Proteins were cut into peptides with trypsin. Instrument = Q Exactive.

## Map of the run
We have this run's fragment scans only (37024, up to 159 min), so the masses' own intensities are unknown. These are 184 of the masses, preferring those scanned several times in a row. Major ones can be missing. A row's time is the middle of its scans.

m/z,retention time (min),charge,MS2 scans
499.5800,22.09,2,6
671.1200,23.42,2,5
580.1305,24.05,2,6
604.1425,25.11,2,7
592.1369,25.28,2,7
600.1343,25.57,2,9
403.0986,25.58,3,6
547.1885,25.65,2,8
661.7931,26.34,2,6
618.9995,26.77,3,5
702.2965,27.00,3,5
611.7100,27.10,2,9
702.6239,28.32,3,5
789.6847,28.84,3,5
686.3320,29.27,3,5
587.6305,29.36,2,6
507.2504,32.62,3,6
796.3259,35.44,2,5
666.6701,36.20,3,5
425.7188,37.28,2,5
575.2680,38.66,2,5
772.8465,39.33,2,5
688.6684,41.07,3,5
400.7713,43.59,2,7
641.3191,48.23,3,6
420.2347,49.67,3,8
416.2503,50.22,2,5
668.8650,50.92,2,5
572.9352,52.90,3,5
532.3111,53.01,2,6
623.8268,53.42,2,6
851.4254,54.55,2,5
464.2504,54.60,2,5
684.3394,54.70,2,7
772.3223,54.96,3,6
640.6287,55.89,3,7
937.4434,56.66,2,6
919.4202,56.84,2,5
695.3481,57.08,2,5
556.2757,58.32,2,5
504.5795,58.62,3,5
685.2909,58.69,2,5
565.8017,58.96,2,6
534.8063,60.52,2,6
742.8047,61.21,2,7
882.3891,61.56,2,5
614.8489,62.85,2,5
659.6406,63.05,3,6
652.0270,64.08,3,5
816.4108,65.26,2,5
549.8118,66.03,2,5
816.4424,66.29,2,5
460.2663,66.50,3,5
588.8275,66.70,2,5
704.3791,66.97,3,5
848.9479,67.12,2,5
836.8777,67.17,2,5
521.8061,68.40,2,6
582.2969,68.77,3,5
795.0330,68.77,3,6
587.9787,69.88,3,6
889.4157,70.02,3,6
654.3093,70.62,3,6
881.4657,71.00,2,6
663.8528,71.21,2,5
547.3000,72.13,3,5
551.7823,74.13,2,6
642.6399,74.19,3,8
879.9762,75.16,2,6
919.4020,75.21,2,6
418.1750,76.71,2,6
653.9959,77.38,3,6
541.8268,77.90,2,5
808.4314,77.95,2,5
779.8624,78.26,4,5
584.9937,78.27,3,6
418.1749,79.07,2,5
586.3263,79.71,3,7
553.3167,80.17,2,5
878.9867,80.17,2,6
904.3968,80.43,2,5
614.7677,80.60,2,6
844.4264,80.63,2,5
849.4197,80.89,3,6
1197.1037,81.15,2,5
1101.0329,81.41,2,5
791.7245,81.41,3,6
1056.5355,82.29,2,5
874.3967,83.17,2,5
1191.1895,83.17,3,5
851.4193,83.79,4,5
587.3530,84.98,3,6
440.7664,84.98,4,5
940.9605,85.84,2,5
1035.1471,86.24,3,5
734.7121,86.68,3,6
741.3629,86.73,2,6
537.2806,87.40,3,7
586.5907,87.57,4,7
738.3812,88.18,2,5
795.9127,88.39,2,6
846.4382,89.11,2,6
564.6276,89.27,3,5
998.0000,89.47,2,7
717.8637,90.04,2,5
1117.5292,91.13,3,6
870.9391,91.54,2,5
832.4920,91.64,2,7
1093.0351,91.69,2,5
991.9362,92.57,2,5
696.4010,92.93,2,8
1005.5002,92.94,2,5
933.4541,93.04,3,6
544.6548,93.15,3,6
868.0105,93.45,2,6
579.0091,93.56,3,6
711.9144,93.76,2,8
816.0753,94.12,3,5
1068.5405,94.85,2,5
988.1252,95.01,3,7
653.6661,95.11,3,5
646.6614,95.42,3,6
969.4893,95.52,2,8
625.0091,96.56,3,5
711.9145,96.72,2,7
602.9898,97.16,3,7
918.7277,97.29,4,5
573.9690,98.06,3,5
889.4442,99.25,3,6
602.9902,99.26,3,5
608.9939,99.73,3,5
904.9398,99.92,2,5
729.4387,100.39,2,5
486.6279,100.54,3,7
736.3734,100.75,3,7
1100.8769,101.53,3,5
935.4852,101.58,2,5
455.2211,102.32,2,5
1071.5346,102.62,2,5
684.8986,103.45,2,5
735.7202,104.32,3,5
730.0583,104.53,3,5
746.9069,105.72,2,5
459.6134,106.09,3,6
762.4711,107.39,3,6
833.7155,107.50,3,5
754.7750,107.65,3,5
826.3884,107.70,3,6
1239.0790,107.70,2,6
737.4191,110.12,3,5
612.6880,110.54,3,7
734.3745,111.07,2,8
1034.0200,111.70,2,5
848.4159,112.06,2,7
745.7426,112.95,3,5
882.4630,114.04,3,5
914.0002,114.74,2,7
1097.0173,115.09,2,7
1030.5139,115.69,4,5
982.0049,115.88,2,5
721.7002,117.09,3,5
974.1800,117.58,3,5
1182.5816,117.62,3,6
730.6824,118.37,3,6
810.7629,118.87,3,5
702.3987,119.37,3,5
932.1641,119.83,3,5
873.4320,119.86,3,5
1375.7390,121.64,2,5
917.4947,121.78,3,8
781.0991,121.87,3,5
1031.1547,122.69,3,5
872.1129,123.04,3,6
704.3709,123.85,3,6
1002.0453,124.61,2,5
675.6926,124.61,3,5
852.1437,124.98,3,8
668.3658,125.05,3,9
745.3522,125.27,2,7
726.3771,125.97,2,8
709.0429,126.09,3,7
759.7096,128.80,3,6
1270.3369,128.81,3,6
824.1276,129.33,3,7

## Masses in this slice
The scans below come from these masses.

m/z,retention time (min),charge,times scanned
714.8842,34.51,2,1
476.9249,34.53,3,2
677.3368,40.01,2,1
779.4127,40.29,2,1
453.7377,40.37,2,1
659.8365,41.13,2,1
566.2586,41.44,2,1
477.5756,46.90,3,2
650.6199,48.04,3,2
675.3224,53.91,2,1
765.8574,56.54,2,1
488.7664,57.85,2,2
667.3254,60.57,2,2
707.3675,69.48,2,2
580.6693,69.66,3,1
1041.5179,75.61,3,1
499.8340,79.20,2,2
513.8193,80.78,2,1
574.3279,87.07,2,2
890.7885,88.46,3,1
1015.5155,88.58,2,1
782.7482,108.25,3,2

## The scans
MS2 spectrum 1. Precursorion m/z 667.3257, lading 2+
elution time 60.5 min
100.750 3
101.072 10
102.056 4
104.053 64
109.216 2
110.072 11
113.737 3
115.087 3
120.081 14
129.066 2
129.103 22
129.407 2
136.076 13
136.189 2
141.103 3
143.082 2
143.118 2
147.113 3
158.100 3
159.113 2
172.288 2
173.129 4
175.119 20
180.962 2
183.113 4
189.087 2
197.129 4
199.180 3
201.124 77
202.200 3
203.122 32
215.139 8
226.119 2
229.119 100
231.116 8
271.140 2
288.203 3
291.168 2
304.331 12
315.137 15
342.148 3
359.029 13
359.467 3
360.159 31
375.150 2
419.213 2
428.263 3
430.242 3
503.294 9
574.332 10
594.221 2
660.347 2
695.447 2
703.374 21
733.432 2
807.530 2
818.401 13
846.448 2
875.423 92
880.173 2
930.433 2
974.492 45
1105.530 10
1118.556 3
Fragment assignments: imm Q 101.072; imm E 102.056; imm M 104.053; y1 175.119; a2 201.124; int. MV-CO 203.122; b2 229.119; int. MV 231.116; y2 288.203; b3-H2O 342.148; b3 360.159; y4 503.294; y5 574.332; y6 703.374; y7 818.401; y8 875.423; y9 974.492; y10 1105.530
Best candidate: DLMVGDEASQLR
Confidence: very strong, 99%
Next best: -

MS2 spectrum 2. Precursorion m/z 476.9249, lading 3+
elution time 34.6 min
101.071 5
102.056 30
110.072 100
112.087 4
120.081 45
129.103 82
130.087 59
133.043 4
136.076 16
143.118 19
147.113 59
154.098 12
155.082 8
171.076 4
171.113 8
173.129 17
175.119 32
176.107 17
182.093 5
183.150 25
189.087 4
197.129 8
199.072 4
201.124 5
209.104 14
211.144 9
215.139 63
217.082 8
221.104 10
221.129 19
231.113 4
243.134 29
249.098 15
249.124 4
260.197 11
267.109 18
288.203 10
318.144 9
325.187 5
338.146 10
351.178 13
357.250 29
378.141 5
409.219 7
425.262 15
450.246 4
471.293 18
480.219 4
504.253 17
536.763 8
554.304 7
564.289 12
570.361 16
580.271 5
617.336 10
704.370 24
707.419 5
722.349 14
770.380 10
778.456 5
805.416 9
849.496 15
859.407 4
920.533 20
Fragment assignments: imm E 102.056; imm H 110.072; y1-H2O 129.103; y1-NH3 130.087; y1 147.113; int. PL-CO 183.150; int. HA 209.104; int. PL 211.144; a2 215.139; b2 243.134; int. EH-H2O 249.098; y2 260.197; int. EH 267.109; int. NPL 325.187; int. EHA 338.146; int. HVN 351.178; y3 357.250; y4 471.293; b10²⁺ 536.763; y5 570.361; b5 580.271; y6 707.419; b7 722.349; y7 778.456; y8 849.496; b8 859.407; y9 920.533
Best candidate: LEEHAAAHVNPLK
Confidence: very strong, 99%
Next best: -

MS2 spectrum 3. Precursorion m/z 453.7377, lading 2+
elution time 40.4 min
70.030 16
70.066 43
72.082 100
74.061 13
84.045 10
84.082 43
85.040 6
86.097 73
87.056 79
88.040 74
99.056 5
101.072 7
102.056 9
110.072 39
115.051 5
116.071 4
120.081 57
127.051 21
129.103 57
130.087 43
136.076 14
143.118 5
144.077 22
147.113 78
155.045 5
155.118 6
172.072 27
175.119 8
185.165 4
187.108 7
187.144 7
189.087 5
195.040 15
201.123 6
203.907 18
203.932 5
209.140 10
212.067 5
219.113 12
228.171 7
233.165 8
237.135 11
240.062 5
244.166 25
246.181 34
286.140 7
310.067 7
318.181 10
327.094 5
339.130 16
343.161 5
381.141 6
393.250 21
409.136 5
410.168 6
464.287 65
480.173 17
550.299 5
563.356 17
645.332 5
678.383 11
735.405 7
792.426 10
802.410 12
Fragment assignments: imm V 72.082; imm K-NH3 84.082; a1 87.056; imm D 88.040; int. GG 115.051; imm F 120.081; y1-H2O 129.103; y1-NH3 130.087; a2 144.077; y1 147.113; b2-NH3 155.045; b2 172.072; b3-NH3 212.067; int. AF 219.113; y2-H2O 228.171; y2 246.181; int. DVA 286.140; int. VAF 318.181; b4-NH3 327.094; int. GDVA 343.161; y3 393.250; y4 464.287; y5 563.356; y6 678.383; y7 735.405; y8 792.426
Best candidate: NGGDVAFVK
Confidence: very strong, 99%
Next best: -

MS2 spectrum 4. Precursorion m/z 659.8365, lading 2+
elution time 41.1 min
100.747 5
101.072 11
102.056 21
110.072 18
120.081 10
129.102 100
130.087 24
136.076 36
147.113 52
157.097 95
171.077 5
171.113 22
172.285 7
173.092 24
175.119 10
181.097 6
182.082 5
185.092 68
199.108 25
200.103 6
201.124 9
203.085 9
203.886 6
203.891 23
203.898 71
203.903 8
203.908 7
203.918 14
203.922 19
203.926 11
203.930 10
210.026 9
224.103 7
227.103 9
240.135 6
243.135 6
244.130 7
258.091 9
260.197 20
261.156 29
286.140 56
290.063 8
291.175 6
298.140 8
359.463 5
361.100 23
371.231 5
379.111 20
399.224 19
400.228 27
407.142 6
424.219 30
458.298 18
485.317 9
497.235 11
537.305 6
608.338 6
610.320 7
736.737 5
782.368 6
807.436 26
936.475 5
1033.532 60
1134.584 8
Fragment assignments: imm Q 101.072; imm E 102.056; y1-H2O 129.102; y1-NH3 130.087; imm Y 136.076; y1 147.113; a2 157.097; int. PT-CO 171.113; int. PT-H2O 181.097; b2 185.092; int. PT 199.108; int. AQ 200.103; int. PE 227.103; y2-NH3 244.130; y2 261.156; b3 286.140; int. PEA 298.140; y3 424.219; int. PEAQA 497.235; y4 537.305; y5 608.338; int. PEAQAI 610.320; b8 782.368; y7 807.436; y8 936.475; y9 1033.532; y10 1134.584
Best candidate: SPTPEAQAIYNK
Confidence: very strong, 99%
Next best: -

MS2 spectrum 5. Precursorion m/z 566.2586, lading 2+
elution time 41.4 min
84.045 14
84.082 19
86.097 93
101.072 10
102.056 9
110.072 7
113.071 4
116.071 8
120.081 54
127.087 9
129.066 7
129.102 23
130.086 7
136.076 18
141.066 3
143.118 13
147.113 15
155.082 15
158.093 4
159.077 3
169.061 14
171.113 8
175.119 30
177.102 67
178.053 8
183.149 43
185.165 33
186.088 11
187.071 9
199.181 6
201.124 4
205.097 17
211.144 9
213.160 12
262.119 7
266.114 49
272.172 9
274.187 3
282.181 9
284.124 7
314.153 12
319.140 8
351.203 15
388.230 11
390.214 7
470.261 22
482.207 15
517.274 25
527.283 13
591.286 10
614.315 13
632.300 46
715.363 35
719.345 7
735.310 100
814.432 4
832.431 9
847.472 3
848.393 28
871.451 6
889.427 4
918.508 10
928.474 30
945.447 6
Fragment assignments: imm E-H2O 84.045; imm L/I 86.097; a1 102.056; int. GP-CO 127.087; int. GP 155.082; y1-NH3 158.093; a2 159.077; b2-H2O 169.061; y1 175.119; int. PL-CO 183.149; b2 187.071; int. PL 211.144; b3-H2O 266.114; y2 274.187; b3 284.124; int. PLC 314.153; y3 388.230; b5-H2O 482.207; y4 517.274; y5 632.300; y6 735.310; y7 848.393; y8 945.447
Best candidate: EGPLCDENVR
Confidence: very strong, 99%
Next best: -

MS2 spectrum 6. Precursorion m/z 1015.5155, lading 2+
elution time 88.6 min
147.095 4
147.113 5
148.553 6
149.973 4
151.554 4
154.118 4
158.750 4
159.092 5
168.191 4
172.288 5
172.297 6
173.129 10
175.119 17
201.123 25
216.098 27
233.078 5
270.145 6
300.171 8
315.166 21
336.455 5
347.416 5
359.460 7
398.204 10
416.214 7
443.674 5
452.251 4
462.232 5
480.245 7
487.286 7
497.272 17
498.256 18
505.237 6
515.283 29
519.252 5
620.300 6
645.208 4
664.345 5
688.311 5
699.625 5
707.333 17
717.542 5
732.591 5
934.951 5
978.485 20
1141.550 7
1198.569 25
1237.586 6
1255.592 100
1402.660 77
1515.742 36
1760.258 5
Fragment assignments: a2 173.129; y1 175.119; b2 201.123; int. TN 216.098; int. TNV 315.166; b4-H2O 398.204; b4 416.214; y4 462.232; a5 487.286; b5-H2O 497.272; b5-NH3 498.256; b5 515.283; y5 519.252; y6 620.300; y7 707.333; y10 978.485; y11 1141.550; y12 1198.569; y13-H2O 1237.586; y13 1255.592; y14 1402.660; y15 1515.742
Best candidate: SLTNVLFGGYGTLSTGTGER
Confidence: very strong, 99%
Next best: -

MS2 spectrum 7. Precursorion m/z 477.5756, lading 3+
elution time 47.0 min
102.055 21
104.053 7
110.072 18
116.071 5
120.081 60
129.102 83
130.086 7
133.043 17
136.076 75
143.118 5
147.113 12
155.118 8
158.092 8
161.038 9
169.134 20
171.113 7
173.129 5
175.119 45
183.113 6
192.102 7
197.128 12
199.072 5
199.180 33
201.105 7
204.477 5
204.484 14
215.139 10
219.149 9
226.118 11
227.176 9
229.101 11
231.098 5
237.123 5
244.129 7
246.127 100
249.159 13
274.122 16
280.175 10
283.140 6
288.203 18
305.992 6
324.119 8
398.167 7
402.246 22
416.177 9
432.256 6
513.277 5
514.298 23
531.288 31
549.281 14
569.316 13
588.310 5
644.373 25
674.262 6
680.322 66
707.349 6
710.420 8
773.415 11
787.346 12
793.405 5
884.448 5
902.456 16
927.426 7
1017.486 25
Fragment assignments: imm E 102.055; a2 143.118; y1-NH3 158.092; b2 171.113; y1 175.119; y2 288.203; y3 402.246; int. GDKD 416.177; y4-H2O 513.277; y4 531.288; y5 644.373; y6 773.415; b7 787.346; y7-H2O 884.448; y7 902.456; y8 1017.486
Best candidate: IGDKDEELENLR
Confidence: very strong, 99%
Next best: -

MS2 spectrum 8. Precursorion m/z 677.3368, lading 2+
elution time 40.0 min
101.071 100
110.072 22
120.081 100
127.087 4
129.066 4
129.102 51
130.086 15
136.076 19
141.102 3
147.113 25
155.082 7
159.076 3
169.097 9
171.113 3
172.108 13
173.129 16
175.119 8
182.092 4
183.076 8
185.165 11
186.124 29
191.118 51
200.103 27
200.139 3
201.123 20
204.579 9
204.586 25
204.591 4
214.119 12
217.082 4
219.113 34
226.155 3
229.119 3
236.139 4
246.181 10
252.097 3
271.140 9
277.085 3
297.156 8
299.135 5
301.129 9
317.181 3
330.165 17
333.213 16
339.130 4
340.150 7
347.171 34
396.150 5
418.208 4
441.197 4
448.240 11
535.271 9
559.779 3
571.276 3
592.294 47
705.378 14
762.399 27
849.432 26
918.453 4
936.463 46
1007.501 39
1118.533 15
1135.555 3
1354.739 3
Fragment assignments: imm Q 101.071; imm F 120.081; y1-H2O 129.102; y1-NH3 130.086; y1 147.113; int. AS 159.076; int. GI 171.113; int. AQ-CO 172.108; a2 191.118; int. AQ 200.103; b2 219.113; y2 246.181; int. AQA 271.140; y3 333.213; b3 347.171; b4 418.208; y4 448.240; y5 535.271; y6 592.294; y7 705.378; y8 762.399; y9 849.432; y10-H2O 918.453; y10 936.463; y11 1007.501; y12-NH3 1118.533; y12 1135.555
Best candidate: FAQASSGIGSDSVK
Confidence: very strong, 99%
Next best: -

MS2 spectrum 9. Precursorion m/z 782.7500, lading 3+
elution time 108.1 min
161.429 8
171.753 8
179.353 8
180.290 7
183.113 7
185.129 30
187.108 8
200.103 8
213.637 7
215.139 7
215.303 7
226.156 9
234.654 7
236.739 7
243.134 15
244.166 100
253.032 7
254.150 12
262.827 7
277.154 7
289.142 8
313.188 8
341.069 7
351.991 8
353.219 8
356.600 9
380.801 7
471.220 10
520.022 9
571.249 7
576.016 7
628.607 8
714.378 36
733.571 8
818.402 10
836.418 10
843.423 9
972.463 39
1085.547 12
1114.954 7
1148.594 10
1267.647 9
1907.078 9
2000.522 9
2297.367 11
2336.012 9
Fragment assignments: b2 185.129; int. SV 187.108; int. AQ 200.103; int. LE-CO 215.139; y2-H2O 226.156; int. LE 243.134; y2 244.166; b3-H2O 254.150; int. YL 277.154; int. LAQ 313.188; b4-H2O 353.219; y7 714.378; b8-H2O 818.402; b8 836.418; y8 843.423; y9 972.463; y10 1085.547; b11 1148.594
Best candidate: AISVNTSYLAQILEEGADNIPK
Confidence: strong, 90%
Next best: -

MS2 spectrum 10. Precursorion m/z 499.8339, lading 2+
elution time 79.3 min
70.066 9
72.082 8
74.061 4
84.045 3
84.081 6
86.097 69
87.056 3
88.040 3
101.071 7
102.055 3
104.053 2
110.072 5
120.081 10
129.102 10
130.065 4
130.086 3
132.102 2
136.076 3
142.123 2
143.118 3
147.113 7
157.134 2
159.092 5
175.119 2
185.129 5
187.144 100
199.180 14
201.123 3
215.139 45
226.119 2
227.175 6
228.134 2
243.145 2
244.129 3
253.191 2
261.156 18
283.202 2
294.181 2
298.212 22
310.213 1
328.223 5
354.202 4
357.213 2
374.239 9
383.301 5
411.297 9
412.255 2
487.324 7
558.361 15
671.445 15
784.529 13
Fragment assignments: none
Best candidate: not identified

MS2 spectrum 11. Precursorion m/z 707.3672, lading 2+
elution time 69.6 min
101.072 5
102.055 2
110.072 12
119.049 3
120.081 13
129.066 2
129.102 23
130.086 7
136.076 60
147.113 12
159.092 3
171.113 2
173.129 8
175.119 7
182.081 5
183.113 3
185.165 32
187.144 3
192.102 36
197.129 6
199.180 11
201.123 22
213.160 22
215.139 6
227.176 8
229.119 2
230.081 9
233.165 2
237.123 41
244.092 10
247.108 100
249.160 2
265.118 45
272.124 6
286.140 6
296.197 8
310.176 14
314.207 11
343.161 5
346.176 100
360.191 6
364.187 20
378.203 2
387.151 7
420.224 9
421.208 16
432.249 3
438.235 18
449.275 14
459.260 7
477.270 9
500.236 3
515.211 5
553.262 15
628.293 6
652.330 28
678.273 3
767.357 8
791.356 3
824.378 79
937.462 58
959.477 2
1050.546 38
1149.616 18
Fragment assignments: imm Q 101.072; y1-H2O 129.102; y1-NH3 130.086; imm Y 136.076; y1 147.113; int. LG 171.113; int. TV-CO 173.129; int. TV-H2O 183.113; int. VI-CO 185.165; int. IL-CO 199.180; int. TV 201.123; int. VI 213.160; int. IL 227.176; a2 237.123; int. DQ 244.092; b2-H2O 247.108; b2 265.118; int. GDV 272.124; int. LGD 286.140; int. TVI-H2O 296.197; y2 310.176; int. TVI 314.207; int. VDQ 343.161; b3-H2O 346.176; b3 364.187; int. GDVD 387.151; y3-H2O 420.224; y3-NH3 421.208; y3 438.235; a4 449.275; b4-H2O 459.260; b4 477.270; y4 553.262; y5 652.330; y6 767.357; y7 824.378; y8 937.462; y9 1050.546; y10 1149.616
Best candidate: YTVILGDVDQYK
Confidence: very strong, 99%
Next best: -

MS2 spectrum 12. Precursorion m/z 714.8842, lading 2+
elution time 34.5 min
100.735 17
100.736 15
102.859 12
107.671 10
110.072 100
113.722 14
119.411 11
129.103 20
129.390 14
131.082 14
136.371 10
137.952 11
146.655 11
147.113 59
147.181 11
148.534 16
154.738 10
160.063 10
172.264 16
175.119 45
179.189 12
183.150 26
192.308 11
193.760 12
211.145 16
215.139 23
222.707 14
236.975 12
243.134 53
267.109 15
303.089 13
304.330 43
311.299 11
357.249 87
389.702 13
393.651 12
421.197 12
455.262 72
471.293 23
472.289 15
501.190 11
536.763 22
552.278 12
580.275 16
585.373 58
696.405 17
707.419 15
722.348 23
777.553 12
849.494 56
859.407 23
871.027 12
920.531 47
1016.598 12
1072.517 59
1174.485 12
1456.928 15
The same neutral mass as scan 2, in a different charge state and at about the same time. Recurring here: that scan's b8, b10²⁺, y1, y3, y4, y6, y8 and y9.
Fragment assignments: imm H 110.072; y1-H2O 129.103; y1 147.113; int. PL-CO 183.150; int. PL 211.145; a2 215.139; b2 243.134; int. EH 267.109; y3 357.249; b8-H2O²⁺ 421.197; y4 471.293; b10²⁺ 536.763; a5 552.278; b5 580.275; y6 707.419; b7 722.348; y8 849.494; b8 859.407; y9 920.531; b10 1072.517
Best candidate: LEEHAAAHVNPLK
Confidence: very strong, 99%
Next best: -

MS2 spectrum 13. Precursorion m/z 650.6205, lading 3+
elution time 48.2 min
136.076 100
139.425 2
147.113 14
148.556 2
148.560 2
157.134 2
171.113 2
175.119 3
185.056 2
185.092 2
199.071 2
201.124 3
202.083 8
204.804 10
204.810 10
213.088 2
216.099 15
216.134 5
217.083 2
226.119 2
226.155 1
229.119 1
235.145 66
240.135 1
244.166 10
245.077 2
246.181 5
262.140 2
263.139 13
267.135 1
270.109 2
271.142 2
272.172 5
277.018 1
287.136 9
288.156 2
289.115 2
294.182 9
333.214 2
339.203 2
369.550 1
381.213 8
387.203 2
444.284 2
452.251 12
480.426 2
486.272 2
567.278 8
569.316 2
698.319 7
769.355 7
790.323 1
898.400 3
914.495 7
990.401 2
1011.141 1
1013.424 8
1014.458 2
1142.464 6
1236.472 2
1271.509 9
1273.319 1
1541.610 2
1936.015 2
Fragment assignments: imm Y 136.076; y1 147.113; int. SN 202.083; int. SK 216.134; int. EN(deam)-CO 217.083; a2 235.145; int. EN(deam) 245.077; b2 263.139; int. SNS 289.115; y2 294.182; y3 381.213; y4 452.251; y5 567.278; y6 698.319; y7 769.355; y8 898.400; y9 1013.424; y10 1142.464; y11 1271.509
Best candidate: YVSNSKEEN(deam)EAMDASFK
Confidence: very strong, 99%
Next best: -

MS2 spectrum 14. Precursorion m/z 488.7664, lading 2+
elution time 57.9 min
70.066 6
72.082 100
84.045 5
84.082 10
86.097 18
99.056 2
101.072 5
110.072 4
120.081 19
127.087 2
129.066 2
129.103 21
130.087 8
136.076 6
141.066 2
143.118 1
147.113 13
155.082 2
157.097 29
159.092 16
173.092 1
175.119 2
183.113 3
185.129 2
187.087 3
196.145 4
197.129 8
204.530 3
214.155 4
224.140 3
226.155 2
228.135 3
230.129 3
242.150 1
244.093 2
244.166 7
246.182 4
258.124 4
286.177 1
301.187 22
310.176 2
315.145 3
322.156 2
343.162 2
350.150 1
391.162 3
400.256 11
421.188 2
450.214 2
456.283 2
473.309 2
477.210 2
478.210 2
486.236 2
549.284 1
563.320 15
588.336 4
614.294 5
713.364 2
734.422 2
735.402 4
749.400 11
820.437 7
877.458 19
Fragment assignments: imm P 70.066; imm V 72.082; imm K-NH3 84.082; int. GA-CO 101.072; int. GP-CO 127.087; int. GA 129.066; a2 129.103; y1-NH3 130.087; imm Y 136.076; y1 147.113; int. GP 155.082; b2 157.097; imm W 159.092; y2-H2O 226.155; b3 228.135; int. AW-CO 230.129; y2 244.166; int. AW 258.124; y3 301.187; int. GAW 315.145; int. WY-CO 322.156; int. WY 350.150; y4 400.256; int. AWY 421.188; int. GAWY 478.210; y5 563.320; y6 749.400; y7 820.437; y8 877.458
Best candidate: VGAWYVGPK
Confidence: very strong, 99%
Next best: -

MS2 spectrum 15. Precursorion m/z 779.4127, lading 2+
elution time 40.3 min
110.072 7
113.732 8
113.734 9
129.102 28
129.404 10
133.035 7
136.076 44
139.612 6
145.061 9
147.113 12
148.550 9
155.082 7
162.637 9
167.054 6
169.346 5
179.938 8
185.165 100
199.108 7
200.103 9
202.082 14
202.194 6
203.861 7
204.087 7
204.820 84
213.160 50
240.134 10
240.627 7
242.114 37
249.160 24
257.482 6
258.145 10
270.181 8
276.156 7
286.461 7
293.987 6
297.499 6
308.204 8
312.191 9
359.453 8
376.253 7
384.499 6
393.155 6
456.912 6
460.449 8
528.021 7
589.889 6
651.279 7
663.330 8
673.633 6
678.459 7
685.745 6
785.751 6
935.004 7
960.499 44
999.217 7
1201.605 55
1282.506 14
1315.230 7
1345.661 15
Fragment assignments: y1-H2O 129.102; y1 147.113; a2 185.165; b2 213.160; int. IGS-H2O 240.134; int. GSP 242.114; int. IGS 258.145; b3 270.181; y7 663.330; y10 960.499; y13 1201.605; y15 1345.661
Best candidate: VIGSPGSPTVSEGATAK
Confidence: moderate, 75%
Next best: -

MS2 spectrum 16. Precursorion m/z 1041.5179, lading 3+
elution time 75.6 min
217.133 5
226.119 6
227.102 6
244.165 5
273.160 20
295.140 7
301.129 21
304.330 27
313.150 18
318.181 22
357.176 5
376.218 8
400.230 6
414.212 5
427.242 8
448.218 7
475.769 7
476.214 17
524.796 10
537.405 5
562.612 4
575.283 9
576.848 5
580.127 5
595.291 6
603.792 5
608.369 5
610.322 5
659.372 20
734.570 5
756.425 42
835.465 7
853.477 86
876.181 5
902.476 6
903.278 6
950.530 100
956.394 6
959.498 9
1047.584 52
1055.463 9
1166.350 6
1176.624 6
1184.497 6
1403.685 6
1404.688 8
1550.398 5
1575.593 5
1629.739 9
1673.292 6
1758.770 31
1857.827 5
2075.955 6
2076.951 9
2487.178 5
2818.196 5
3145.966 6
Fragment assignments: int. EP 227.102; int. PTN-H2O 295.140; int. PTN 313.150; b3 318.181; y3 376.218; y8²⁺ 427.242; y9²⁺ 475.769; int. PTNY 476.214; int. PTNYV 575.283; int. PPSVTQ 610.322; y6 659.372; y7 756.425; y8-H2O 835.465; y8 853.477; y9 950.530; y10 1047.584; y11 1176.624; b18 2075.955; b18+i 2076.951
Best candidate: GIFPTNYVEVRPVDEDDEPPPPPSVTQK
Confidence: strong, 90%
Next best: -

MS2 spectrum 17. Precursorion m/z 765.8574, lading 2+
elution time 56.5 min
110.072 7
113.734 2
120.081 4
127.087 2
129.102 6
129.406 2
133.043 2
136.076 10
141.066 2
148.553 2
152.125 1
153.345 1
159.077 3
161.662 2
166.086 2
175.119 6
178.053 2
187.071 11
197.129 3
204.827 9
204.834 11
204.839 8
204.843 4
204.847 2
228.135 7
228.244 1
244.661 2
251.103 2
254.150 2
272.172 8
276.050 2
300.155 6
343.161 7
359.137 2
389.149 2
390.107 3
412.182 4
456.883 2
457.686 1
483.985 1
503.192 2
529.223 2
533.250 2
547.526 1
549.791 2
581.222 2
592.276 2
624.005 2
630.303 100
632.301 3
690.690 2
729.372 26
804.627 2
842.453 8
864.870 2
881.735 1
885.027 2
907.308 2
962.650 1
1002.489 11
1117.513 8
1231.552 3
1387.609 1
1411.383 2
Fragment assignments: imm C(cam) 133.043; a2 159.077; y1 175.119; b2 187.071; int. VP 197.129; int. LN 228.135; y2 272.172; b3 300.155; int. LND 343.161; int. PC(cam)T 359.137; int. DC(cam)I 389.149; int. NDC(cam) 390.107; int. LNDC(cam) 503.192; b5 529.223; y4 533.250; y5 630.303; y6 729.372; y7 842.453; y8 1002.489; y9 1117.513; y10 1231.552
Best candidate: GELNDC(cam)IVPC(cam)TPR
Confidence: very strong, 99%
Next best: -

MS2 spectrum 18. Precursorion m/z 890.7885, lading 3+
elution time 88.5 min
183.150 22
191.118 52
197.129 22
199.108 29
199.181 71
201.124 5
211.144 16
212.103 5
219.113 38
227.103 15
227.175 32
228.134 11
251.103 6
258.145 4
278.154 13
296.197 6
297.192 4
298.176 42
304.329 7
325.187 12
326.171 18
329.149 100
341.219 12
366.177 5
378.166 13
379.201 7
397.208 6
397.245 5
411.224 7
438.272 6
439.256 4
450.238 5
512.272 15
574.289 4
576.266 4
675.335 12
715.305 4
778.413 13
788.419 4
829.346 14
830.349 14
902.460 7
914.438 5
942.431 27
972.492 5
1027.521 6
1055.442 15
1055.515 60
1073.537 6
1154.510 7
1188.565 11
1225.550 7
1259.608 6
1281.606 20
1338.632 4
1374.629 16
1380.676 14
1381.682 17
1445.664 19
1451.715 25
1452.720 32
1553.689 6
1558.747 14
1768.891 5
Fragment assignments: b2 199.108; int. GGL 228.134; y2 278.154; int. PVV 296.197; b3 298.176; int. LNP 325.187; int. VDY 378.166; y3 379.201; b4 397.245; int. PVVD 411.224; int. LNPI 438.272; y4 450.238; b5 512.272; int. PVVDY 574.289; b6 675.335; y8 778.413; b7 788.419; b8 902.460; y10 972.492; y11 1073.537; y12 1188.565; y13 1259.608; y14 1374.629; y15 1445.664; y16 1558.747; y18 1768.891
Best candidate: TPVVDYLNPIIADADTGHGGLTATMK
Confidence: very strong, 99%
Next best: -

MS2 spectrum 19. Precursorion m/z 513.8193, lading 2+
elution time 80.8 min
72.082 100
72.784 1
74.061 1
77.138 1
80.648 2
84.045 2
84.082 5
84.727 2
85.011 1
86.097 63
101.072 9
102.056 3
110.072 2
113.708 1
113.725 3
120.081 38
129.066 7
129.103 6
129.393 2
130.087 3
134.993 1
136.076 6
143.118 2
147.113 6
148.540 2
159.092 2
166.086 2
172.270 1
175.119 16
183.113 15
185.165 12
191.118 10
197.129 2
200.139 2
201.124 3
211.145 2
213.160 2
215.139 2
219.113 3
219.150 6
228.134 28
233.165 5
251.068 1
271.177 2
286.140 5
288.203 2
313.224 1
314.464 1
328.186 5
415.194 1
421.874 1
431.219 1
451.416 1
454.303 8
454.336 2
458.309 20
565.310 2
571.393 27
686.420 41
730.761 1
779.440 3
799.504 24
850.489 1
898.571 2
Fragment assignments: imm V 72.082; imm L/I 86.097; a2 101.072; b2 129.066; y1 175.119; int. VL-CO 185.165; a3 200.139; int. VL 213.160; b3 228.134; y2-NH3 271.177; int. DIG 286.140; y2 288.203; int. VLD 328.186; y4 458.309; y5 571.393; y6 686.420; y7 799.504; y8 898.571
Best candidate: GAVLDIGLLR
Confidence: very strong, 98%
Next best: -

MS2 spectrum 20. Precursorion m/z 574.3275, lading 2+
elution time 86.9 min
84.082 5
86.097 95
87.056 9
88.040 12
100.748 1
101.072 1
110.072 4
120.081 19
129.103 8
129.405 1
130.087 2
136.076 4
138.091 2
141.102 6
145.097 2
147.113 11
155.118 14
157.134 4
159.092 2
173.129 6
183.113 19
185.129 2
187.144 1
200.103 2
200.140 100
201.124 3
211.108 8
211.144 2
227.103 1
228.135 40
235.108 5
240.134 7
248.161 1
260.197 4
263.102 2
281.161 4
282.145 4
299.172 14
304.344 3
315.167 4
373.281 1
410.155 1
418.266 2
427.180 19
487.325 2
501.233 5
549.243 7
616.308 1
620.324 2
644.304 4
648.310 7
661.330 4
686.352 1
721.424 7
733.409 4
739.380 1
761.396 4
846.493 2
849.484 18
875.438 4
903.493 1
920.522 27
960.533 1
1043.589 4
Fragment assignments: imm K-NH3 84.082; imm L/I 86.097; a1 87.056; imm F 120.081; y1-H2O 129.103; y1-NH3 130.087; y1 147.113; int. LA-CO 157.134; int. LA 185.129; int. AGA 200.103; a2 200.140; b2-NH3 211.108; b2 228.135; int. FS 235.108; y2 260.197; b3-H2O 281.161; b3-NH3 282.145; b3 299.172; int. SNL 315.167; y3 373.281; y4 487.325; b7-NH3 644.304; b7 661.330; y6 721.424; y8 849.484; y9-NH3 903.493; y9 920.522
Best candidate: NLAGAFSNLLK
Confidence: strong, 95%
Next best: -

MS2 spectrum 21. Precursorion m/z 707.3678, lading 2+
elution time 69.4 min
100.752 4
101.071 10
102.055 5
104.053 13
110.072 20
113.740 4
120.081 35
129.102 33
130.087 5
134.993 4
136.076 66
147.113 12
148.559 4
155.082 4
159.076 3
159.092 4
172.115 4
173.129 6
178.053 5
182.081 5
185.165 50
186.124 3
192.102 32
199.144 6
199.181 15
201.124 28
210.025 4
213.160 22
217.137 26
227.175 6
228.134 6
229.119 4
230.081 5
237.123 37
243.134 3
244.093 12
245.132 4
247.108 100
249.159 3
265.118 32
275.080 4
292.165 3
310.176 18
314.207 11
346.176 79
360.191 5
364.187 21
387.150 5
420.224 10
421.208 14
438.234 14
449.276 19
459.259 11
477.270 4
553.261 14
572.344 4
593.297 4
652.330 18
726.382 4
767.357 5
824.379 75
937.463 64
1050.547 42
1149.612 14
Same precursor as scan 11 and at about the same time. Shared peaks include scan 11's y3, y4, y5, y6, y7, y8, y9 and y10.
Fragment assignments: imm Q 101.071; y1-H2O 129.102; y1-NH3 130.087; imm Y 136.076; y1 147.113; int. TV-CO 173.129; int. VI-CO 185.165; int. IL-CO 199.181; int. TV 201.124; int. VI 213.160; int. IL 227.175; a2 237.123; int. DQ 244.093; b2-H2O 247.108; b2 265.118; y2-H2O 292.165; y2 310.176; int. TVI 314.207; b3-H2O 346.176; b3 364.187; int. GDVD 387.150; y3-H2O 420.224; y3-NH3 421.208; y3 438.234; a4 449.276; b4-H2O 459.259; b4 477.270; y4 553.261; b5-H2O 572.344; y5 652.330; y6 767.357; y7 824.379; y8 937.463; y9 1050.547; y10 1149.612
Best candidate: YTVILGDVDQYK
Confidence: very strong, 99%
Next best: -

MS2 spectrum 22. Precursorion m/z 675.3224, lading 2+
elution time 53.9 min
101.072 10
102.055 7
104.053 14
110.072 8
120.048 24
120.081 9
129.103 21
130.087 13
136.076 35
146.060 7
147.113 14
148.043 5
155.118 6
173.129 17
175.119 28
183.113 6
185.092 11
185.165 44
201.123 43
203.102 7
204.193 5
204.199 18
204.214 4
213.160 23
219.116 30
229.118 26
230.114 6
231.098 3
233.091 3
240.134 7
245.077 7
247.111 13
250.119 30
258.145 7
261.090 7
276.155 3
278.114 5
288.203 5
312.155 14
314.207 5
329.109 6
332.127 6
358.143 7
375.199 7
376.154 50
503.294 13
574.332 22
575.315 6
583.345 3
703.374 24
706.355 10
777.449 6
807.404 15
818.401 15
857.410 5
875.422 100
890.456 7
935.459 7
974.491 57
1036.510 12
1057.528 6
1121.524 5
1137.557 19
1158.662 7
Compared with scan 1, this peptide measures about 15.99 Da heavier. Shared peaks include that scan's y1, y2, y4, y5, y6, y7, y8 and y9. Shifted by that mass: that scan's b3 to 376.154, y10 to 1121.524.
Fragment assignments: imm Q 101.072; imm E 102.055; imm M 104.053; y1 175.119; a2 201.123; int. M(ox)V-CO 219.116; b2 229.118; int. DE 245.077; int. M(ox)V 247.111; y2 288.203; b3-CH4SO 312.155; b3-H2O 358.143; b3 376.154; y4 503.294; y5 574.332; y6 703.374; y7 818.401; y8-H2O 857.410; y8 875.422; y9 974.491; y10-CH4SO 1057.528; y10 1121.524
Best candidate: DLM(ox)VGDEASQLR
Confidence: very strong, 99%
Next best: -

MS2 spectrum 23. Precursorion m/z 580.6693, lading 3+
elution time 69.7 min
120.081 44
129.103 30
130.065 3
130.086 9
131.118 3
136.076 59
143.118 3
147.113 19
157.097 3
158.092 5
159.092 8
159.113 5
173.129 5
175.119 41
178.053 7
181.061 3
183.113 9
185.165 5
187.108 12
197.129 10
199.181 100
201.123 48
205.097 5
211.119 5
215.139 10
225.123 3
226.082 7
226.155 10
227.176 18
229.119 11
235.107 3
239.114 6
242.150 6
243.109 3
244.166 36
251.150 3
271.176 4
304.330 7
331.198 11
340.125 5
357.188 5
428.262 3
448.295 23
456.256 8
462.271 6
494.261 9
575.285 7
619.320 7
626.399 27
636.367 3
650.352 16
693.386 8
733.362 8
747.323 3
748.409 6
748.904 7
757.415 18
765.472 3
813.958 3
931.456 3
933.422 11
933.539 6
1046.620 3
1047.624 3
Fragment assignments: imm F 120.081; y1-NH3 158.092; y1 175.119; a2 199.181; b2 227.176; int. GAI 242.150; y2-NH3 271.176; y8²⁺ 448.295; y6 626.399; y11²⁺ 636.367; y12²⁺ 693.386; y13-H2O²⁺ 748.409; y13-NH3²⁺ 748.904; y13²⁺ 757.415; y7-NH3 765.472; y14²⁺ 813.958
Best candidate: IIQNNFDLRPGAIIR
Confidence: very strong, 99%
Next best: -

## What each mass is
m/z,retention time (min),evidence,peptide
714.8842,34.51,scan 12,LEEHAAAHVNPLK
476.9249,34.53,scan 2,LEEHAAAHVNPLK
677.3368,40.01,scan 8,FAQASSGIGSDSVK
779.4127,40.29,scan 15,VIGSPGSPTVSEGATAK (uncertain)
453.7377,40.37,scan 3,NGGDVAFVK
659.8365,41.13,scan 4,SPTPEAQAIYNK
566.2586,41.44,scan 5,EGPLCDENVR
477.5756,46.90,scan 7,IGDKDEELENLR
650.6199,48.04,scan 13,YVSNSKEEN(deam)EAMDASFK
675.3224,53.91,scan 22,DLM(ox)VGDEASQLR
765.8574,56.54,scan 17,GELNDC(cam)IVPC(cam)TPR
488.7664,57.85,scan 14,VGAWYVGPK
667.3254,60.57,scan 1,DLMVGDEASQLR
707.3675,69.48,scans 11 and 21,YTVILGDVDQYK
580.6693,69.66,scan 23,IIQNNFDLRPGAIIR
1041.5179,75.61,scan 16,GIFPTNYVEVRPVDEDDEPPPPPSVTQK
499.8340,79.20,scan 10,unknown
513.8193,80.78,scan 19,GAVLDIGLLR
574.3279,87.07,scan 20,NLAGAFSNLLK
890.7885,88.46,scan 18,TPVVDYLNPIIADADTGHGGLTATMK
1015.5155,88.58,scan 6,SLTNVLFGGYGTLSTGTGER
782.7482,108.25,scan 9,AISVNTSYLAQILEEGADNIPK